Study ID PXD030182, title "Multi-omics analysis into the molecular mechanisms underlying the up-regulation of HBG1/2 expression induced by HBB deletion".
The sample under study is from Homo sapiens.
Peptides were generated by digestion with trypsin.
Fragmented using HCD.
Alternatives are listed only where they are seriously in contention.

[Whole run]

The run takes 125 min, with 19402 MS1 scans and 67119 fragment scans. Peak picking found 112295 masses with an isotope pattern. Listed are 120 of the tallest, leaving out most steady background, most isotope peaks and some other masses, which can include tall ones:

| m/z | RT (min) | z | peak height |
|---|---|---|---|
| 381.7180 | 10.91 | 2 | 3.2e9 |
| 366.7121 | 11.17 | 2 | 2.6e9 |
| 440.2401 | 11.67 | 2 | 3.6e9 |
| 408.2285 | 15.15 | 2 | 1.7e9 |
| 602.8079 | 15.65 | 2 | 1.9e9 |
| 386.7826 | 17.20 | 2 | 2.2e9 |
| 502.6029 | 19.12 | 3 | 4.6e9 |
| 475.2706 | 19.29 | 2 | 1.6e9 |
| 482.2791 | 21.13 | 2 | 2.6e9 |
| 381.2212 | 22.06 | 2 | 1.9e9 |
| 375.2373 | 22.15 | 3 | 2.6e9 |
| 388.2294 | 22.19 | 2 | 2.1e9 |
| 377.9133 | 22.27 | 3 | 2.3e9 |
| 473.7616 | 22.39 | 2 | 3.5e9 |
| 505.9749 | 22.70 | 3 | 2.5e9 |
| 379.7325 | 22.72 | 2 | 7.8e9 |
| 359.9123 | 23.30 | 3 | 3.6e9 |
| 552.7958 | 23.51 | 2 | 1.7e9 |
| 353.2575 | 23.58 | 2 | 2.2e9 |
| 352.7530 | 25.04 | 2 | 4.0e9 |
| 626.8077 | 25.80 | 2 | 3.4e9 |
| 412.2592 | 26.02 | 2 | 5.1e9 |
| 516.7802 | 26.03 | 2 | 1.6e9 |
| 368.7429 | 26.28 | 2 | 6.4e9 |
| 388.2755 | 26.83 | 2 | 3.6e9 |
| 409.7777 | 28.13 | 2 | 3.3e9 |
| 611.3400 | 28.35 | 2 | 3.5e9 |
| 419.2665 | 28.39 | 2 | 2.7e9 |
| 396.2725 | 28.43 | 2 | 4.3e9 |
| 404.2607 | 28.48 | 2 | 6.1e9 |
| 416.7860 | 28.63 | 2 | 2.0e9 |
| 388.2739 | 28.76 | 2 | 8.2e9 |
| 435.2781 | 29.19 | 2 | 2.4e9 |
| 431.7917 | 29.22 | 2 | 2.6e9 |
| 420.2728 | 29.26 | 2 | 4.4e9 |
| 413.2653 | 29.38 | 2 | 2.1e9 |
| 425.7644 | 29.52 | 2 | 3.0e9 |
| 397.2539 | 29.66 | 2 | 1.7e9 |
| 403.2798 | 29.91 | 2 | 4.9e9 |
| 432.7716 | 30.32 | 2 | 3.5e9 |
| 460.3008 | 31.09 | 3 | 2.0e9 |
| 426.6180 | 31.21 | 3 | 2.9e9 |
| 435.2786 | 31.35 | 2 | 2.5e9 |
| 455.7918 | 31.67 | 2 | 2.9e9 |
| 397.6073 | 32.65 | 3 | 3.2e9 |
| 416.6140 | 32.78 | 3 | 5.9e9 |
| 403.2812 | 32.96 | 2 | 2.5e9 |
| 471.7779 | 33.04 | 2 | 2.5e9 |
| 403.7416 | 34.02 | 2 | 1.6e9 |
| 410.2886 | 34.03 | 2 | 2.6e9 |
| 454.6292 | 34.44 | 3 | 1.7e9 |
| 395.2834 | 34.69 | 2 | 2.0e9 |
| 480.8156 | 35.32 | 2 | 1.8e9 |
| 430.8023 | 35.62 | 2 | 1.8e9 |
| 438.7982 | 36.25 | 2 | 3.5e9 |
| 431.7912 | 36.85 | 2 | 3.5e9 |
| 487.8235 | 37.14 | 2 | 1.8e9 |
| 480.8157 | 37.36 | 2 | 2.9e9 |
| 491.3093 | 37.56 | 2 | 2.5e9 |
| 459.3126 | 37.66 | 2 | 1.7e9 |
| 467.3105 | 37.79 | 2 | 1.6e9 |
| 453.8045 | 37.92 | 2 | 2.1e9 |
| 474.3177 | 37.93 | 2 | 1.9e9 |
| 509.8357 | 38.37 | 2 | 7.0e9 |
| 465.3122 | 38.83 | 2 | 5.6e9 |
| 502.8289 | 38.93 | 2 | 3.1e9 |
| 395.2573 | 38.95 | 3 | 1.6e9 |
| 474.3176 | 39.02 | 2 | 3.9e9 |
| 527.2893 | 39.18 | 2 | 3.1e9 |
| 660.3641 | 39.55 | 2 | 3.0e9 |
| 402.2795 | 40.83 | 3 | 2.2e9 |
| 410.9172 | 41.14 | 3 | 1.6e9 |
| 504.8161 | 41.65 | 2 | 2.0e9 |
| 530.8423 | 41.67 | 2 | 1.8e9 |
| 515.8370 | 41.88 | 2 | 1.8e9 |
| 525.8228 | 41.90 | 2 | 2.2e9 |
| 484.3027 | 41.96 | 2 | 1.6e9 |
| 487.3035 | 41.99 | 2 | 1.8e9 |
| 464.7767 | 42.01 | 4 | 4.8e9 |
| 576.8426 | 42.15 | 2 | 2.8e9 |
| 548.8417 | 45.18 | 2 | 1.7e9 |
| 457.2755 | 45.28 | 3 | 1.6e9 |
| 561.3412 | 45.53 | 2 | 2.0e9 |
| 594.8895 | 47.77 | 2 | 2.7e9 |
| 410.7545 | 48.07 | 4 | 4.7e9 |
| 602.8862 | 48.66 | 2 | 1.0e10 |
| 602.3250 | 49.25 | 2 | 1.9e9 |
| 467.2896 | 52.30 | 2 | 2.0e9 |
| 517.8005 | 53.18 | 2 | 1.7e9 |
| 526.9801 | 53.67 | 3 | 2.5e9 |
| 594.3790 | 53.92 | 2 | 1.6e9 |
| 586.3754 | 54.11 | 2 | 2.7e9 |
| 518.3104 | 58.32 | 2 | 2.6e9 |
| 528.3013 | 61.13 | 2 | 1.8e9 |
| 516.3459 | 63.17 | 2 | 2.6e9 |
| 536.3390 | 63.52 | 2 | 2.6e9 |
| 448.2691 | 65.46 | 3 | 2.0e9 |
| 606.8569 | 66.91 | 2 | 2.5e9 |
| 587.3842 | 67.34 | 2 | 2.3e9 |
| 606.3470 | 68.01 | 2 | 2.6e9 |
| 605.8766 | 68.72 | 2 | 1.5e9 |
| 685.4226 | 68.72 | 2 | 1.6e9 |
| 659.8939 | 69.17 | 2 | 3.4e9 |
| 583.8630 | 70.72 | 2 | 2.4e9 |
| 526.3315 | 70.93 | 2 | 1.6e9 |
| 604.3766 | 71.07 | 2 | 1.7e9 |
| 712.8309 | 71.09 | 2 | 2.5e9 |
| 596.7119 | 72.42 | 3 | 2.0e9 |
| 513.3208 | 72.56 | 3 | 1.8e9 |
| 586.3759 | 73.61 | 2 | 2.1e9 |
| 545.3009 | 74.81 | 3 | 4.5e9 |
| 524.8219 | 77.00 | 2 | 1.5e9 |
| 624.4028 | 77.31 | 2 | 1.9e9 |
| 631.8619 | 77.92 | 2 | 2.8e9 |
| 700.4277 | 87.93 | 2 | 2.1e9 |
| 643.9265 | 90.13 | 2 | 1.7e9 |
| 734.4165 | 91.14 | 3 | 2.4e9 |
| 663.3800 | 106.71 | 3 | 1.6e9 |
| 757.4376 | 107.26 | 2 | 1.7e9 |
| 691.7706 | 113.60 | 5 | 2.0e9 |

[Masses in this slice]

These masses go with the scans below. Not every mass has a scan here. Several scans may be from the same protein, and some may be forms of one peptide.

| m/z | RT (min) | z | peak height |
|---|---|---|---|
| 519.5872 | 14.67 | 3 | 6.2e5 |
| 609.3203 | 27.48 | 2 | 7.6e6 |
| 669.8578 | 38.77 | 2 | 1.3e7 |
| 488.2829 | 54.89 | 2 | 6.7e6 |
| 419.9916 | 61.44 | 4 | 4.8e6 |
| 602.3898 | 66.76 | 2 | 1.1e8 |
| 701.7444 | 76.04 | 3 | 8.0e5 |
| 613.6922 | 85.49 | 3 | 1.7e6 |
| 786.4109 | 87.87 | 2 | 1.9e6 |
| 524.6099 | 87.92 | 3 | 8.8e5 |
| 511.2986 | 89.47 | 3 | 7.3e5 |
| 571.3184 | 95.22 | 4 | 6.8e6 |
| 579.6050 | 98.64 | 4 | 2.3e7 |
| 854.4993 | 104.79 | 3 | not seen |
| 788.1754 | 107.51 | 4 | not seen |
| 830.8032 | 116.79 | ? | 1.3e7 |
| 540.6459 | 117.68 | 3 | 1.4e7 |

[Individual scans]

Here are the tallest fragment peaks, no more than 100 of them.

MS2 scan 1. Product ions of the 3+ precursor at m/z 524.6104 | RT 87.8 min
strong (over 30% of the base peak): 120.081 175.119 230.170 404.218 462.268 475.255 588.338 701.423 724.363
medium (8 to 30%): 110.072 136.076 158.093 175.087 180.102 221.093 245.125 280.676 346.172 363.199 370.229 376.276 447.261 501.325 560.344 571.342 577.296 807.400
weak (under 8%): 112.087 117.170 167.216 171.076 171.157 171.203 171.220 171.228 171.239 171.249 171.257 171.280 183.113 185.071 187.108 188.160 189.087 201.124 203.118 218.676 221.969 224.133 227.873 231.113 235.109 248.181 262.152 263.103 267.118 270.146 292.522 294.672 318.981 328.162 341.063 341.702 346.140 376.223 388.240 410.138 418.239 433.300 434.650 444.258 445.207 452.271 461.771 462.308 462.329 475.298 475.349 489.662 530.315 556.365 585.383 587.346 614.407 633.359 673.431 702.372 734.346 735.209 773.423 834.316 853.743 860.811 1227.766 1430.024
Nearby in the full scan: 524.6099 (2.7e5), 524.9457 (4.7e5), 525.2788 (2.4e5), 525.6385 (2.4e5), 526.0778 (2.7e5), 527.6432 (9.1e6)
Peak identities: y1 +R 175.119 | y2 +S 262.152 | y3 +T 363.199 | y4 +V 462.268 | y5 +D 577.296 | y6 +F 724.363 | b1 +[+229.1629]-C[+71.0371] 404.218 | b2 +A 475.255 | b3 +I 588.338 | b4 +I 701.423 | y1-NH3 158.093 | y2-NH3 245.125 | y3-NH3 346.172 | y4-H2O 444.258 | y7-CH4SO 807.400 | a1 376.223 | a2 447.261 | a3 560.344 | a4 673.431 | internal TS-H2O 171.076 | internal VT-H2O 183.113 | internal TS 189.087 | internal VT 201.124 | internal FD-CO 235.109 | internal FD 263.103 | internal M[+15.9949]FD 410.138 | imm R-NH3 112.087 | imm F 120.081 | whole tag 230.170
Putative peptide: [+229.1629]-C[+71.0371]AIIM[+15.9949]FDVTSR
Probability correct: 90%
Alternatives: none found

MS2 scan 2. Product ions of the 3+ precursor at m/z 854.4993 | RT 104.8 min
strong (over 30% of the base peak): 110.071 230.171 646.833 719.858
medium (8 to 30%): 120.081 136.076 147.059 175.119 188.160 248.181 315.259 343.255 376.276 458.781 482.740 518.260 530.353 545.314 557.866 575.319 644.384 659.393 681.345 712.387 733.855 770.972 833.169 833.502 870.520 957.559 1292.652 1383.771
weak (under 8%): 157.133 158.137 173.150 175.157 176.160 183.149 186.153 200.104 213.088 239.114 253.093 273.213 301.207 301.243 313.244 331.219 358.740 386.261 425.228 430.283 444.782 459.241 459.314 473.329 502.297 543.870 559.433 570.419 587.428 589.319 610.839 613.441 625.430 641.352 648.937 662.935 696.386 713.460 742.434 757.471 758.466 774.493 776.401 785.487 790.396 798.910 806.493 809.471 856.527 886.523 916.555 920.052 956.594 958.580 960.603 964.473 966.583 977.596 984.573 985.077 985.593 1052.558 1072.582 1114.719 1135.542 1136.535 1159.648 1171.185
Peak identities: y1 +K[+229.1629] 376.276 | b1 +[+229.1629]-L 343.255 | b2 +S 430.283 | b3 +D 545.314 | b4 +V 644.384 | b5 +L 757.471 | b6 +K[+229.1629] 1114.719 | b6²⁺ 557.866 | b8²⁺ +PL 662.935 | b9²⁺ +T 713.460 | b10²⁺ +D 770.972 | b11²⁺ +A 806.493 | b12²⁺ +Q 870.520 | b13²⁺ +V 920.052 | b14²⁺ +E 984.573 | y2-CH4SO 459.314 | y3-CH4SO 530.353 | y4-CH4SO 659.393 | y5-CH4SO 758.466 | y6-CH4SO 886.523 | y7-CH4SO 957.559 | y8-CH4SO 1072.582 | y11-CH4SO 1383.771 | a1 315.259 | precursor-CH4SO³⁺ 833.169 | whole tag 230.171 | precursor-CH4SO³⁺ isotope 833.502 | b14²⁺ isotope 985.077
Putative peptide: [+229.1629]-LSDVLK[+229.1629]PLTDAQVEAM[+15.9949]K[+229.1629]
Probability correct: 99%
Alternatives: none found

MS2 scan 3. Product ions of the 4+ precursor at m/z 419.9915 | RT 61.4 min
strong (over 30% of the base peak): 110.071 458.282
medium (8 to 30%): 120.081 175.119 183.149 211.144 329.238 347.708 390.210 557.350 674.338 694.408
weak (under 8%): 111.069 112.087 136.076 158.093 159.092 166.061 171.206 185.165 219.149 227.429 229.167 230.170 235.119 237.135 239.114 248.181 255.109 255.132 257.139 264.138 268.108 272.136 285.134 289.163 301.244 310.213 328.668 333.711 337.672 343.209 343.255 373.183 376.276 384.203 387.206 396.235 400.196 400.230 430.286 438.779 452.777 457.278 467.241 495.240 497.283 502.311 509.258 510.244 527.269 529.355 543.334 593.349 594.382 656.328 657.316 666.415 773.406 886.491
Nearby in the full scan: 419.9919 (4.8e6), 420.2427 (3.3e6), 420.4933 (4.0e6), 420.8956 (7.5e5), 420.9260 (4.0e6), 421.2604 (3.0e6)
Peak identities: y1 +R 175.119 | y2 +N 289.163 | y3 +T 390.210 | y4 +H 527.269 | y4²⁺ 264.138 | y5 +F 674.338 | y5²⁺ 337.672 | y6 +V 773.406 | y6²⁺ 387.206 | y7 +L 886.491 | b1 +[+229.1629]-V 329.238 | b2 +E 458.282 | b3 +V 557.350 | b4 +H 694.408 | b4²⁺ 347.708 | b5²⁺ +P 396.235 | b6²⁺ +L 452.777 | b7²⁺ +V 502.311 | y1-NH3 158.093 | y2-NH3 272.136 | y3-NH3 373.183 | y4-H2O 509.258 | y4-NH3 510.244 | y4-H2O²⁺ 255.132 | y5-H2O 656.328 | y5-NH3 657.316 | y5-H2O²⁺ 328.668 | a1 301.244 | a2 430.286 | a3 529.355 | a4 666.415 | internal PL-CO 183.149 | internal PL 211.144 | internal HP 235.119 | internal VH 237.135 | internal HT 239.114 | internal FH-CO 257.139 | internal FH 285.134 | internal PLV 310.213 | internal VFH 384.203 | internal PLVF 457.278 | internal LVFH 497.283 | imm H 110.071 | imm R-NH3 112.087 | imm F 120.081 | whole tag 230.170
Putative peptide: [+229.1629]-VEVHPLVFHTNR
Probability correct: 99%
Alternatives: none found

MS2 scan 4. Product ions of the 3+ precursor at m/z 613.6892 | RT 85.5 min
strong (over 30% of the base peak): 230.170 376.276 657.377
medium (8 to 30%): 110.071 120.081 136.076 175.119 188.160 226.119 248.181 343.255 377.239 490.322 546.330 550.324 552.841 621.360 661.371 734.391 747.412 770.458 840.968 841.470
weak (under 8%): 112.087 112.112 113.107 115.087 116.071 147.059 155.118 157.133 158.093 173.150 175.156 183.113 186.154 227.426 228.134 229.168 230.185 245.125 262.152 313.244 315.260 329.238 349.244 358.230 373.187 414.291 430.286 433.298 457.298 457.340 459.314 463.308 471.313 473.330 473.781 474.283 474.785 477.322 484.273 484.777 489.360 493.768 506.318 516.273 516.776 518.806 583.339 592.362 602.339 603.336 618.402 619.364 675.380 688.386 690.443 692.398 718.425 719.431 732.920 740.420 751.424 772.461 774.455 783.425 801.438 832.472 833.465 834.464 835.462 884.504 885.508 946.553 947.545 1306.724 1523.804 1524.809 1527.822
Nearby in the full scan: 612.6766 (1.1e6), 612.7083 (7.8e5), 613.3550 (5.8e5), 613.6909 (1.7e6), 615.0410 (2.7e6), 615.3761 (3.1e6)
Peak identities: y1 +R 175.119 | y2 +S 262.152 | y6 747.412 | y7²⁺ +K[+229.1629] 552.841 | b1 +[+229.1629]-F 377.239 | b2 +L 490.322 | b3 +E 619.364 | b4 +D 734.391 | b5²⁺ +K[+229.1629] 546.330 | b10²⁺ 832.472 | y1-NH3 158.093 | y2-NH3 245.125 | a1 349.244 | imm R-NH3 112.087 | imm F 120.081 | whole tag 230.170
Putative peptide: [+229.1629]-FLEDK[+229.1629]PQFISR with an M+1 precursor
Probability correct: 90%
Alternatives: none found

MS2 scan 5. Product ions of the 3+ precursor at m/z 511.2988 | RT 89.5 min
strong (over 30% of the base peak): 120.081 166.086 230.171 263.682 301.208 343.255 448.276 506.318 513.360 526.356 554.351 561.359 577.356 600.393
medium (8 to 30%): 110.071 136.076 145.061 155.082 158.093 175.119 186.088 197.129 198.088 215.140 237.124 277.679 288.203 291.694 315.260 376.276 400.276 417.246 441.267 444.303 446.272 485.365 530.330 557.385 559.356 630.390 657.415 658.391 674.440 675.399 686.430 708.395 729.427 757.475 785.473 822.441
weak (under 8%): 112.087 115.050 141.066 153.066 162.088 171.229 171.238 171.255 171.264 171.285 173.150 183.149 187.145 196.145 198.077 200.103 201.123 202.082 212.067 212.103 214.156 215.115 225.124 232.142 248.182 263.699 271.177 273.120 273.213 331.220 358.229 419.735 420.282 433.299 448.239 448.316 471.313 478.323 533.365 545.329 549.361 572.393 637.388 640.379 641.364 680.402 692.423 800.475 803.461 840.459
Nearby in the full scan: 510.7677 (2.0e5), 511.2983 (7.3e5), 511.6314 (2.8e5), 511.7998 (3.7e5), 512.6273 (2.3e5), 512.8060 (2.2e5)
Peak identities: y1 +R 175.119 | y2 +L 288.203 | y3 +E 417.246 | y4 +I 530.330 | y5 +Q 658.391 | y6 +A 729.427 | b1 +[+229.1629]-A 301.208 | b2 +F 448.276 | b3 +L 561.359 | b4 +N 675.399 | b5 +Q 803.461 | y1-NH3 158.093 | y2-NH3 271.177 | y5-H2O 640.379 | y5-NH3 641.364 | y7-NH3 840.459 | a1 273.213 | a2 420.282 | a3 533.365 | imm R-NH3 112.087 | imm F 120.081 | whole tag 230.171
Putative peptide: [+229.1629]-AFLNQAQIELR
Probability correct: 99%
Alternatives: none found

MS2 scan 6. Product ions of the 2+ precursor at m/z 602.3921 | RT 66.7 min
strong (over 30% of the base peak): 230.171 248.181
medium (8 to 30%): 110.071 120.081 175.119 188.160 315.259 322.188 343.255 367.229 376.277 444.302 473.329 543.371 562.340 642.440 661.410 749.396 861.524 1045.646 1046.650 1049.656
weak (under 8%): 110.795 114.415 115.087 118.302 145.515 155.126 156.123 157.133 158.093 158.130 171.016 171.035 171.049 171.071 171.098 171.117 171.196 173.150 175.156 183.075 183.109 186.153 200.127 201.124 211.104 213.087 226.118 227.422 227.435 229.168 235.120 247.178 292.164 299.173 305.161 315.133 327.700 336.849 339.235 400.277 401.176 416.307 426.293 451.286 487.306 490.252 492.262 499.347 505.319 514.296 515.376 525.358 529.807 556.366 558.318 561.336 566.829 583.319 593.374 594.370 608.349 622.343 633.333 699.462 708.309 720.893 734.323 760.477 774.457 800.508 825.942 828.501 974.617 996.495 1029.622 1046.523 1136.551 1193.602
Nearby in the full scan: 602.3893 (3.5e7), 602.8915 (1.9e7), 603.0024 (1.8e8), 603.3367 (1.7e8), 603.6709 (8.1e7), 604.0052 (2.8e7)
Peak identities: y1 +K[+229.1629] 376.277 | y2 +E 505.319 | y3 +G 562.340 | y4 +V 661.410 | y5 +V 760.477 | y6 +T 861.524 | b1 +[+229.1629]-L 343.255 | b2 +T 444.302 | b3 +V 543.371 | b4 +V 642.440 | b5 +G 699.462 | b6 +E 828.501 | y2-H2O 487.306 | b2-H2O 426.293 | b3-H2O 525.358 | a1 315.259 | a2 416.307 | a3 515.376 | a6 800.508 | whole tag 230.171
Putative peptide: [+229.1629]-LTVVGEK[+229.1629]
Probability correct: 99%
Alternatives: none found

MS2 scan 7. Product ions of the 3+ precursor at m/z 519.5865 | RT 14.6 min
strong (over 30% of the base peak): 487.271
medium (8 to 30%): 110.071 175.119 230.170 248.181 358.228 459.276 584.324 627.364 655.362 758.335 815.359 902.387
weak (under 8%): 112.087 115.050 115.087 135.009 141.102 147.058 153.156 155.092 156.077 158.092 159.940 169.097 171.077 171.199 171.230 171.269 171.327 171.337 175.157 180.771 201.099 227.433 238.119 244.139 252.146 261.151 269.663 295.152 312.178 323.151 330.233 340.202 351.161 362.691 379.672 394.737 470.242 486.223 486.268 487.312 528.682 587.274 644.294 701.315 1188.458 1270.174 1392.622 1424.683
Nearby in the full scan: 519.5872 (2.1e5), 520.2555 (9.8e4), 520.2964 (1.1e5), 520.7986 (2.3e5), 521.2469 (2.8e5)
Peak identities: y1 +R 175.119 | y2 +H 312.178 | y3 +C[+71.0371] 486.223 | y4 +T 587.274 | y5 +G 644.294 | y6 +G 701.315 | y6²⁺ 351.161 | y7 +G 758.335 | y7²⁺ 379.672 | y8 +G 815.359 | y9 +S 902.387 | b1 +[+229.1629]-Q 358.228 | b2 +E 487.271 | b3 +P 584.324 | b4 +A 655.362 | y1-NH3 158.092 | y2-NH3 295.152 | b2-NH3 470.242 | a1 330.233 | a2 459.276 | a4 627.364 | internal GG 115.050 | internal PA-CO 141.102 | internal PA 169.097 | imm H 110.071 | imm R-NH3 112.087 | whole tag 230.170
Putative peptide: [+229.1629]-QEPASGGGGTC[+71.0371]HR
Probability correct: 90%
Alternatives: none found

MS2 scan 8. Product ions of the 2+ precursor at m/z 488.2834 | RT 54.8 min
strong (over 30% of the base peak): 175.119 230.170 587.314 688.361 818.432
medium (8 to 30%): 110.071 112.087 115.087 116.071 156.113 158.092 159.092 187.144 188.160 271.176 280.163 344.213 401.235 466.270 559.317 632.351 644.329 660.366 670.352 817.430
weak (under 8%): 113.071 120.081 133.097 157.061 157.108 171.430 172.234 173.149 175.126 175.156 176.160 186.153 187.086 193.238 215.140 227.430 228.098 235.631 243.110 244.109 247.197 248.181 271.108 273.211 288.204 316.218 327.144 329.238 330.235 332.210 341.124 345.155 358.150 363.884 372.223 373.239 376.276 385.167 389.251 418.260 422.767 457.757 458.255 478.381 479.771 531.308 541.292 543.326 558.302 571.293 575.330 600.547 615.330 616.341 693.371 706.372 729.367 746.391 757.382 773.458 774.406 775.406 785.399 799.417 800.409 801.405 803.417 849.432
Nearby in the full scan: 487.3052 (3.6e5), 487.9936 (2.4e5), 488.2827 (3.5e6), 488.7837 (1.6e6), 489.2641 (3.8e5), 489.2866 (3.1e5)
Peak identities: y1 +R 175.119 | y2 +L 288.204 | y3 +T 389.251 | y4 +W 575.330 | y5 +G 632.351 | b2 +[+229.1629]-GG 344.213 | b3 +G 401.235 | b4 +W 587.314 | b5 +T 688.361 | y1-H2O 157.108 | y1-NH3 158.092 | y2-NH3 271.176 | y3-NH3 372.223 | y4-NH3 558.302 | y5-NH3 615.330 | b5-H2O 670.352 | a2 316.218 | a3 373.239 | a4 559.317 | a5 660.366 | precursor-NH3²⁺ 479.771 | internal TL-CO 187.144 | internal TL 215.140 | internal GW 244.109 | internal GWT-H2O 327.144 | internal GWT 345.155 | imm R-NH3 112.087 | imm W 159.092 | whole tag 230.170
Putative peptide: [+229.1629]-GGGWTLR
Probability correct: 95%
Alternatives: none found

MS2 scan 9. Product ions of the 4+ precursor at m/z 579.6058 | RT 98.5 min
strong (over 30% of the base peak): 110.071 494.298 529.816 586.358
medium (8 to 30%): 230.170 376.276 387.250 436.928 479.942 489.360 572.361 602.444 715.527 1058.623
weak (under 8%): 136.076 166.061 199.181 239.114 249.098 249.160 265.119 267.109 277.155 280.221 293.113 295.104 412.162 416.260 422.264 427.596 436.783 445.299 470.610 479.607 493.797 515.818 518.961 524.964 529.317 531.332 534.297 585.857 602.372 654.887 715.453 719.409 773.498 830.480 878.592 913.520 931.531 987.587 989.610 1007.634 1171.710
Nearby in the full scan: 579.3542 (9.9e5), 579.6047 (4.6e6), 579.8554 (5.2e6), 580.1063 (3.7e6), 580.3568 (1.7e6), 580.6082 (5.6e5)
Peak identities: y1 +K[+229.1629] 376.276 | y2 +L 489.360 | y3 +L 602.444 | y4 +L 715.527 | y5 +Y 878.592 | y6 +E 1007.634 | b3 +[+229.1629]-K[+229.1629]AD 773.498 | b3²⁺ 387.250 | b4²⁺ +V 436.783 | b5 +D 987.587 | b5²⁺ 494.298 | b6 +A 1058.623 | b6²⁺ 529.816 | b7 +I 1171.710 | b7²⁺ 586.358 | b8²⁺ +H 654.887 | b8³⁺ 436.928 | b9²⁺ +E 719.409 | b9³⁺ 479.942 | b10³⁺ +Y 534.297 | internal HE-CO 239.114 | internal HE-H2O 249.098 | internal YL-CO 249.160 | internal EY-CO 265.119 | internal HE 267.109 | internal YL 277.155 | internal EY 293.113 | imm H 110.071 | imm Y 136.076 | whole tag 230.170
Putative peptide: [+229.1629]-K[+229.1629]ADVDAIHEYLLLK[+229.1629]
Probability correct: 99%
Alternatives: none found

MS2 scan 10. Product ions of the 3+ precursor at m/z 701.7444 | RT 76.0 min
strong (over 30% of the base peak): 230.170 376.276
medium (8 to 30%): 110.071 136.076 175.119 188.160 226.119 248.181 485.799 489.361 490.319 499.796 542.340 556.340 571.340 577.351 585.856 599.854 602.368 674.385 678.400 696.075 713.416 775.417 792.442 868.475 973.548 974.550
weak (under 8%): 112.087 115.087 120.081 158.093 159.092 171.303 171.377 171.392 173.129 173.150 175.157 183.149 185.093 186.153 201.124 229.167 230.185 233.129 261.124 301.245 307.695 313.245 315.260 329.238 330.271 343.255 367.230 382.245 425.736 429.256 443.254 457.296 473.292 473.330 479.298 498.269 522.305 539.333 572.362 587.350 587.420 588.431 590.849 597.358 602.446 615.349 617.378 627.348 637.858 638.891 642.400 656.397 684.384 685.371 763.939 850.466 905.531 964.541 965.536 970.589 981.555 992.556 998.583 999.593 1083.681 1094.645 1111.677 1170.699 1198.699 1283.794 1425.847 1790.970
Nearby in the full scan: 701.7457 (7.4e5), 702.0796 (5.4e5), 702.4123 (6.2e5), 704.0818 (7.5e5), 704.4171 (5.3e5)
Peak identities: y1 +K[+229.1629] 376.276 | y2 +N 490.319 | y3 +S 577.351 | y4 +T 678.400 | y5 +N 792.442 | y6 +L 905.531 | y7 +S 992.556 | b1 +[+229.1629]-V 329.238 | b3²⁺ +ER 307.695 | b6²⁺ +PSS 443.254 | b7 +L 998.583 | b7²⁺ 499.796 | b8 +L 1111.677 | b8²⁺ 556.340 | b9 +S 1198.699 | b9²⁺ 599.854 | b10²⁺ +L 656.397 | b11²⁺ +N 713.416 | b12²⁺ +T 763.939 | y2-NH3 473.292 | y5-NH3 775.417 | y7-H2O 974.550 | b3-NH3 597.358 | b6-NH3 868.475 | b7-NH3 981.555 | b8-NH3 1094.645 | b9-H2O²⁺ 590.849 | a1 301.245 | a7 970.589 | a8 1083.681 | a9 1170.699 | precursor-NH3³⁺ 696.075 | imm R-NH3 112.087 | whole tag 230.170 | b7 isotope 999.593
Putative peptide: [+229.1629]-VERPSSLLSLNTSNK[+229.1629]
Probability correct: 99%
Alternatives: none found

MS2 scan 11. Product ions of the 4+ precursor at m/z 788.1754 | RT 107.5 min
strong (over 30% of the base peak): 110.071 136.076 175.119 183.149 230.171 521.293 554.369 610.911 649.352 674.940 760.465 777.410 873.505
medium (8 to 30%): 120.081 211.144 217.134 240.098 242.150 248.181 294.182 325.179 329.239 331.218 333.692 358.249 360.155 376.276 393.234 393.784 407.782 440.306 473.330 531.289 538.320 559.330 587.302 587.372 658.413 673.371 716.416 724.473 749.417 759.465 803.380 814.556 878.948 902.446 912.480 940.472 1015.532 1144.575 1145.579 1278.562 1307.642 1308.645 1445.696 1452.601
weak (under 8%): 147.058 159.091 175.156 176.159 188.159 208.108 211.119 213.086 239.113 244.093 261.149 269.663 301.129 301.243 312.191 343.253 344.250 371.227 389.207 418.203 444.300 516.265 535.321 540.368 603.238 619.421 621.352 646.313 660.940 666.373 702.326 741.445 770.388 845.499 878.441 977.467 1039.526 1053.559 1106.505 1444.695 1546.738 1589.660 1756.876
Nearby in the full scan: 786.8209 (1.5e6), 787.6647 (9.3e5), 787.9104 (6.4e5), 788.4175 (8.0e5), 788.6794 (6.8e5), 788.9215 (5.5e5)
Peak identities: y1 +R 175.119 | y4 +GGE 418.203 | y5 +I 531.289 | y6 +D 646.313 | y9 +SML 977.467 | y10 +E 1106.505 | y12 +GD 1278.562 | y13 +C[+71.0371] 1452.601 | y14 +H 1589.660 | b2²⁺ +[+229.1629]-QK[+229.1629] 358.249 | b3 +V 814.556 | b3²⁺ 407.782 | b6²⁺ +PPV 554.369 | b7²⁺ +L 610.911 | b8²⁺ +Q 674.940 | b9²⁺ +V 724.473 | internal GGE 244.093 | internal VPP 294.182 | internal PPVLQ 535.321 | imm H 110.071 | whole tag 230.171
Putative peptide: [+229.1629]-QK[+229.1629]VPPVLQVLHC[+71.0371]GDESMLDIGGER
Probability correct: 90%
Alternatives: none found

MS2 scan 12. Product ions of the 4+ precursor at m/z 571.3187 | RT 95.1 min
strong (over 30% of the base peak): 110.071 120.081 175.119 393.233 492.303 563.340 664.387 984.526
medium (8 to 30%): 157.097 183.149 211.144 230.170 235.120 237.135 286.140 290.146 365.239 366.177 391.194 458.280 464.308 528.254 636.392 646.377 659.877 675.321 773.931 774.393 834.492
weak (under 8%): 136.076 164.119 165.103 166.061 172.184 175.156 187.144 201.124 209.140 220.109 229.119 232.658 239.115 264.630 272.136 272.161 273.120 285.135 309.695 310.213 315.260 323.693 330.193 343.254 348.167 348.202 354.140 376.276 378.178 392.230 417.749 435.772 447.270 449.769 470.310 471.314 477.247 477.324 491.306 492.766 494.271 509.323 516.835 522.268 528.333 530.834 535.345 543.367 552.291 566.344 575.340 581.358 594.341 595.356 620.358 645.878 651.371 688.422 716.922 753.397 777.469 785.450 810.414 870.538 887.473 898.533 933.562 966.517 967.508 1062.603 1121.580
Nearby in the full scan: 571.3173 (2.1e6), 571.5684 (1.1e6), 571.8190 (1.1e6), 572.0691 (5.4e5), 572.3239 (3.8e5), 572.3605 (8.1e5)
Peak identities: y1 +R 175.119 | y2 +N[+0.9840] 290.146 | y3 +T 391.194 | y4 +H 528.254 | y4²⁺ 264.630 | y5 +F 675.321 | y6 +V 774.393 | y7 +L 887.473 | y8 +P 984.526 | y8²⁺ 492.766 | y9 +H 1121.580 | y13²⁺ 753.397 | b1 +[+229.1629]-Y 393.233 | b2 +V 492.303 | b3 +A 563.340 | b4 +T 664.387 | b5 +L 777.469 | b6 +G 834.492 | b7 +V 933.562 | b8 +E 1062.603 | y2-H2O 272.136 | y2-NH3 273.120 | y8-H2O 966.517 | y8-NH3 967.508 | y9-H2O²⁺ 552.291 | b4-H2O 646.377 | a1 365.239 | a2 464.308 | a3 535.345 | a4 636.392 | internal GV 157.097 | internal PL-CO 183.149 | internal VE-CO 201.124 | internal VH-CO 209.140 | internal PL 211.144 | internal VE 229.119 | internal HP 235.120 | internal VH 237.135 | internal HT 239.115 | internal VAT 272.161 | internal FH 285.135 | internal GVE 286.140 | internal PLV 310.213 | internal EVH-H2O 348.167 | internal HPL 348.202 | internal HTN[+0.9840] 354.140 | internal EVH 366.177 | internal VHPL 447.270 | internal PLVFH 594.341 | imm H 110.071 | imm F 120.081 | imm Y 136.076 | whole tag 230.170
Putative peptide: [+229.1629]-YVATLGVEVHPLVFHTN[+0.9840]R
Probability correct: 99%
Alternatives: none found

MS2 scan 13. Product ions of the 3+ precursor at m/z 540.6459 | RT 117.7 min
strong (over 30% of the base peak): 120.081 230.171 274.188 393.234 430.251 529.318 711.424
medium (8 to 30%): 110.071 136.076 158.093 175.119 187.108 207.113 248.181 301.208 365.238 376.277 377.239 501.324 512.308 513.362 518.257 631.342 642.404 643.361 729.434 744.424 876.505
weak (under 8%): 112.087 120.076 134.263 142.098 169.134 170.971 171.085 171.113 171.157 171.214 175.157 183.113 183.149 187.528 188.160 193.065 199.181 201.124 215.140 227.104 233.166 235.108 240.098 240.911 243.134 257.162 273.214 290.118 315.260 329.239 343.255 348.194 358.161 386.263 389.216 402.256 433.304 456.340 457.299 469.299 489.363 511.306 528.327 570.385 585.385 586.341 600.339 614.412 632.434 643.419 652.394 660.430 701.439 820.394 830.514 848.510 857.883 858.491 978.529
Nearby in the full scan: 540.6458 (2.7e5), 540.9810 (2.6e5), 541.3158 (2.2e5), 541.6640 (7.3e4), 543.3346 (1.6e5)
Peak identities: y1 +R 175.119 | y2 +V 274.188 | y3 +D 389.216 | y4 +E 518.257 | y5 +L 631.342 | y6 +I 744.424 | y8 +SF 978.529 | b1 +[+229.1629]-A 301.208 | b2 +E 430.251 | b3 +V 529.318 | b4 +L 642.404 | b5 +S 729.434 | b6 +F 876.505 | y1-NH3 158.093 | y2-NH3 257.162 | b3-H2O 511.306 | b5-H2O 711.424 | b6-H2O 858.491 | a1 273.214 | a2 402.256 | a3 501.324 | a4 614.412 | a5 701.439 | a6 848.510 | internal LS-H2O 183.113 | internal LS 201.124 | internal SF-CO 207.113 | internal LE-CO 215.140 | internal SF 235.108 | internal LE 243.134 | internal LSF 348.194 | internal LED 358.161 | imm R-NH3 112.087 | imm F 120.081 | whole tag 230.171
Putative peptide: [+229.1629]-AEVLSFILEDVR
Probability correct: 99%
Alternatives: none found

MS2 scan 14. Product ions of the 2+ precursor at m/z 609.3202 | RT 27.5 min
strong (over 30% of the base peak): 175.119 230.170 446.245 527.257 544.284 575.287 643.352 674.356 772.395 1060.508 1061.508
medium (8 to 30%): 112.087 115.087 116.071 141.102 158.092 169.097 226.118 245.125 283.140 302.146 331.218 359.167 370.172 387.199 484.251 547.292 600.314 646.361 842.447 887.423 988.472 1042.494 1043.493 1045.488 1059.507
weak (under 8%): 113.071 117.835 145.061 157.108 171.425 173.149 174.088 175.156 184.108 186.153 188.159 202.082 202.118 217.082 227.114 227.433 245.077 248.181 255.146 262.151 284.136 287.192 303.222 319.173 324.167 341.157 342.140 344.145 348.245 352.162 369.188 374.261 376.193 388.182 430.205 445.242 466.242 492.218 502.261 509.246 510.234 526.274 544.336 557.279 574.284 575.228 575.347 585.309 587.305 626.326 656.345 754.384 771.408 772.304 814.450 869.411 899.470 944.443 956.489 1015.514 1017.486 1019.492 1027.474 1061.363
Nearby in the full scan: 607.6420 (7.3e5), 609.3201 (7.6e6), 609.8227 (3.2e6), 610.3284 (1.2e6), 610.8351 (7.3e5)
Peak identities: y1 +R 175.119 | y2 +S 262.151 | y3 +G 319.173 | y4 +G 376.193 | y6 +PA 544.284 | y7 +V 643.352 | y8 +E 772.395 | y9 +D 887.423 | b1 +[+229.1629]-T 331.218 | b2 +D 446.245 | b3 +E 575.287 | b4 +V 674.356 | b5 +P 771.408 | b6 +A 842.447 | b7 +G 899.470 | b8 +G 956.489 | y1-H2O 157.108 | y1-NH3 158.092 | y2-NH3 245.125 | y3-NH3 302.146 | y4-NH3 359.167 | y5-NH3 430.205 | y6-H2O 526.274 | y6-NH3 527.257 | y7-NH3 626.326 | y8-H2O 754.384 | y9-H2O 869.411 | b3-H2O 557.279 | b4-H2O 656.345 | a1 303.222 | a3 547.292 | a4 646.361 | a6 814.450 | precursor-H2O²⁺ 600.314 | internal PA-CO 141.102 | internal GS 145.061 | internal PA 169.097 | internal GGS 202.082 | internal DE-CO 217.082 | internal PAG 226.118 | internal DE 245.077 | internal PAGG 283.140 | internal DEV 344.145 | internal PAGGS 370.172 | imm R-NH3 112.087 | whole tag 230.170
Putative peptide: [+229.1629]-TDEVPAGGSR
Probability correct: 99%
Alternatives: none found

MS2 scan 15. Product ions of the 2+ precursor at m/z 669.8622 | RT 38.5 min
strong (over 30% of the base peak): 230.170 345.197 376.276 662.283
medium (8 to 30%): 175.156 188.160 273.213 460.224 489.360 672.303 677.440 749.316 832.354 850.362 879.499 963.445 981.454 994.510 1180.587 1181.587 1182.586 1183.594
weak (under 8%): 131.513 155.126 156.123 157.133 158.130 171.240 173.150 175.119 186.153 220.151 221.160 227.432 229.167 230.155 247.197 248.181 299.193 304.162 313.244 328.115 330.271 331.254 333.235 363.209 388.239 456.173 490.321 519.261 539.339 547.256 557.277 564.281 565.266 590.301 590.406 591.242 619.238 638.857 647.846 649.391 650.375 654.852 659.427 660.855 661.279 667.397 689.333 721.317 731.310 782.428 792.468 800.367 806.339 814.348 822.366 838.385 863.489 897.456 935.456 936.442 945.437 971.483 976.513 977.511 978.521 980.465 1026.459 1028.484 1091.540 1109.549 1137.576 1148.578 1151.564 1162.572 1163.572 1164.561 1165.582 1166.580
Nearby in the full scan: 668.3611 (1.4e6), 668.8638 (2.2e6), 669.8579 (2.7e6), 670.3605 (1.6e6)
Peak identities: y1 +K[+229.1629] 376.276 | y2 +L 489.360 | y3 +T 590.406 | y4 +S 677.440 | y5 +D 792.468 | y6 +S 879.499 | b1 +[+229.1629]-D 345.197 | b2 +D 460.224 | b3 +S 547.256 | b4 +D 662.283 | b5 +S 749.316 | b6 +T 850.362 | b7 +L 963.445 | y4-H2O 659.427 | y7-H2O 976.513 | b5-H2O 731.310 | b6-H2O 832.354 | b7-H2O 945.437 | a3 519.261 | a5 721.317 | a6 822.366 | a7 935.456 | precursor-H2O²⁺ 660.855 | whole tag 230.170
Putative peptide: [+229.1629]-DDSDSTLK[+229.1629]
Probability correct: 99%
Alternatives: none found
Likely interfering peptide: [+229.1629]-DPDDQYK[+229.1629], charge 2, m/z 669.86; its peaks: y2 539.339 | b3 557.277 | y3 667.397 | b4 672.303 | y4 782.428 | b5 800.367 | y5 897.456 | y6 994.510

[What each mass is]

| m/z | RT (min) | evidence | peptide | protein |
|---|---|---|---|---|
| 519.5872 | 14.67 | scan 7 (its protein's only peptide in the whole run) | [+229.1629]-QEPASGGGGTC[+71.0371]HR | EPHB6 (rests on one peptide) |
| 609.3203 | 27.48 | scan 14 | [+229.1629]-TDEVPAGGSR | DDX41 |
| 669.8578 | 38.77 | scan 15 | [+229.1629]-DDSDSTLK[+229.1629] | SYMPK |
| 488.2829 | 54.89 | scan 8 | [+229.1629]-GGGWTLR | DYRK1B |
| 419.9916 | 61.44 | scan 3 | [+229.1629]-VEVHPLVFHTNR | RAN |
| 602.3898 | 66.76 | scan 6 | [+229.1629]-LTVVGEK[+229.1629] | ASH2L |
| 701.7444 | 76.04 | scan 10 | [+229.1629]-VERPSSLLSLNTSNK[+229.1629] | MYO9A |
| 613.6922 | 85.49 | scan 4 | [+229.1629]-FLEDK[+229.1629]PQFISR with an M+1 precursor | MYO9A |
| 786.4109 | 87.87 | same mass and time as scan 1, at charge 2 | [+229.1629]-C[+71.0371]AIIM[+15.9949]FDVTSR | RAN |
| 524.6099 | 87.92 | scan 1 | [+229.1629]-C[+71.0371]AIIM[+15.9949]FDVTSR | RAN |
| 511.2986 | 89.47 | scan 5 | [+229.1629]-AFLNQAQIELR | DYRK1B |
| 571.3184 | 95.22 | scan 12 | [+229.1629]-YVATLGVEVHPLVFHTN[+0.9840]R | RAN |
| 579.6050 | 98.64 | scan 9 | [+229.1629]-K[+229.1629]ADVDAIHEYLLLK[+229.1629] | DDX41 |
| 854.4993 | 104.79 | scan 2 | [+229.1629]-LSDVLK[+229.1629]PLTDAQVEAM[+15.9949]K[+229.1629] | SYMPK |
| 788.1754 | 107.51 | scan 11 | [+229.1629]-QK[+229.1629]VPPVLQVLHC[+71.0371]GDESMLDIGGER | DDX41 |
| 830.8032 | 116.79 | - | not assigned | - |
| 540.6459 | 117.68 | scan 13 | [+229.1629]-AEVLSFILEDVR | SYMPK |

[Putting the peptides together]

- Scans 1, 3 and 12: 3 peptides of GTP-binding nuclear protein Ran (RAN, P62826). These scans cover residues 39-56 and 85-95 of its 216 residues.
- Scans 2, 13 and 15: 3 peptides of Symplekin (SYMPK, Q92797). These scans cover residues 351-358, 546-562 and 602-613 of its 1274 residues.
- Scans 4 and 10: 2 peptides of Unconventional myosin-IXa (MYO9A, B2RTY4). These scans cover residues 1554-1568 and 2480-2490 of its 2548 residues.
- Scans 5 and 8: 2 peptides of Dual specificity tyrosine-phosphorylation-regulated kinase 1B (DYRK1B, Q9Y463). These scans cover residues 147-157 and 352-358 of its 629 residues.
- Scans 9, 11 and 14: 3 peptides of Probable ATP-dependent RNA helicase DDX41 (DDX41, Q9UJV9). These scans cover residues 13-22, 442-455 and 557-580 of its 622 residues.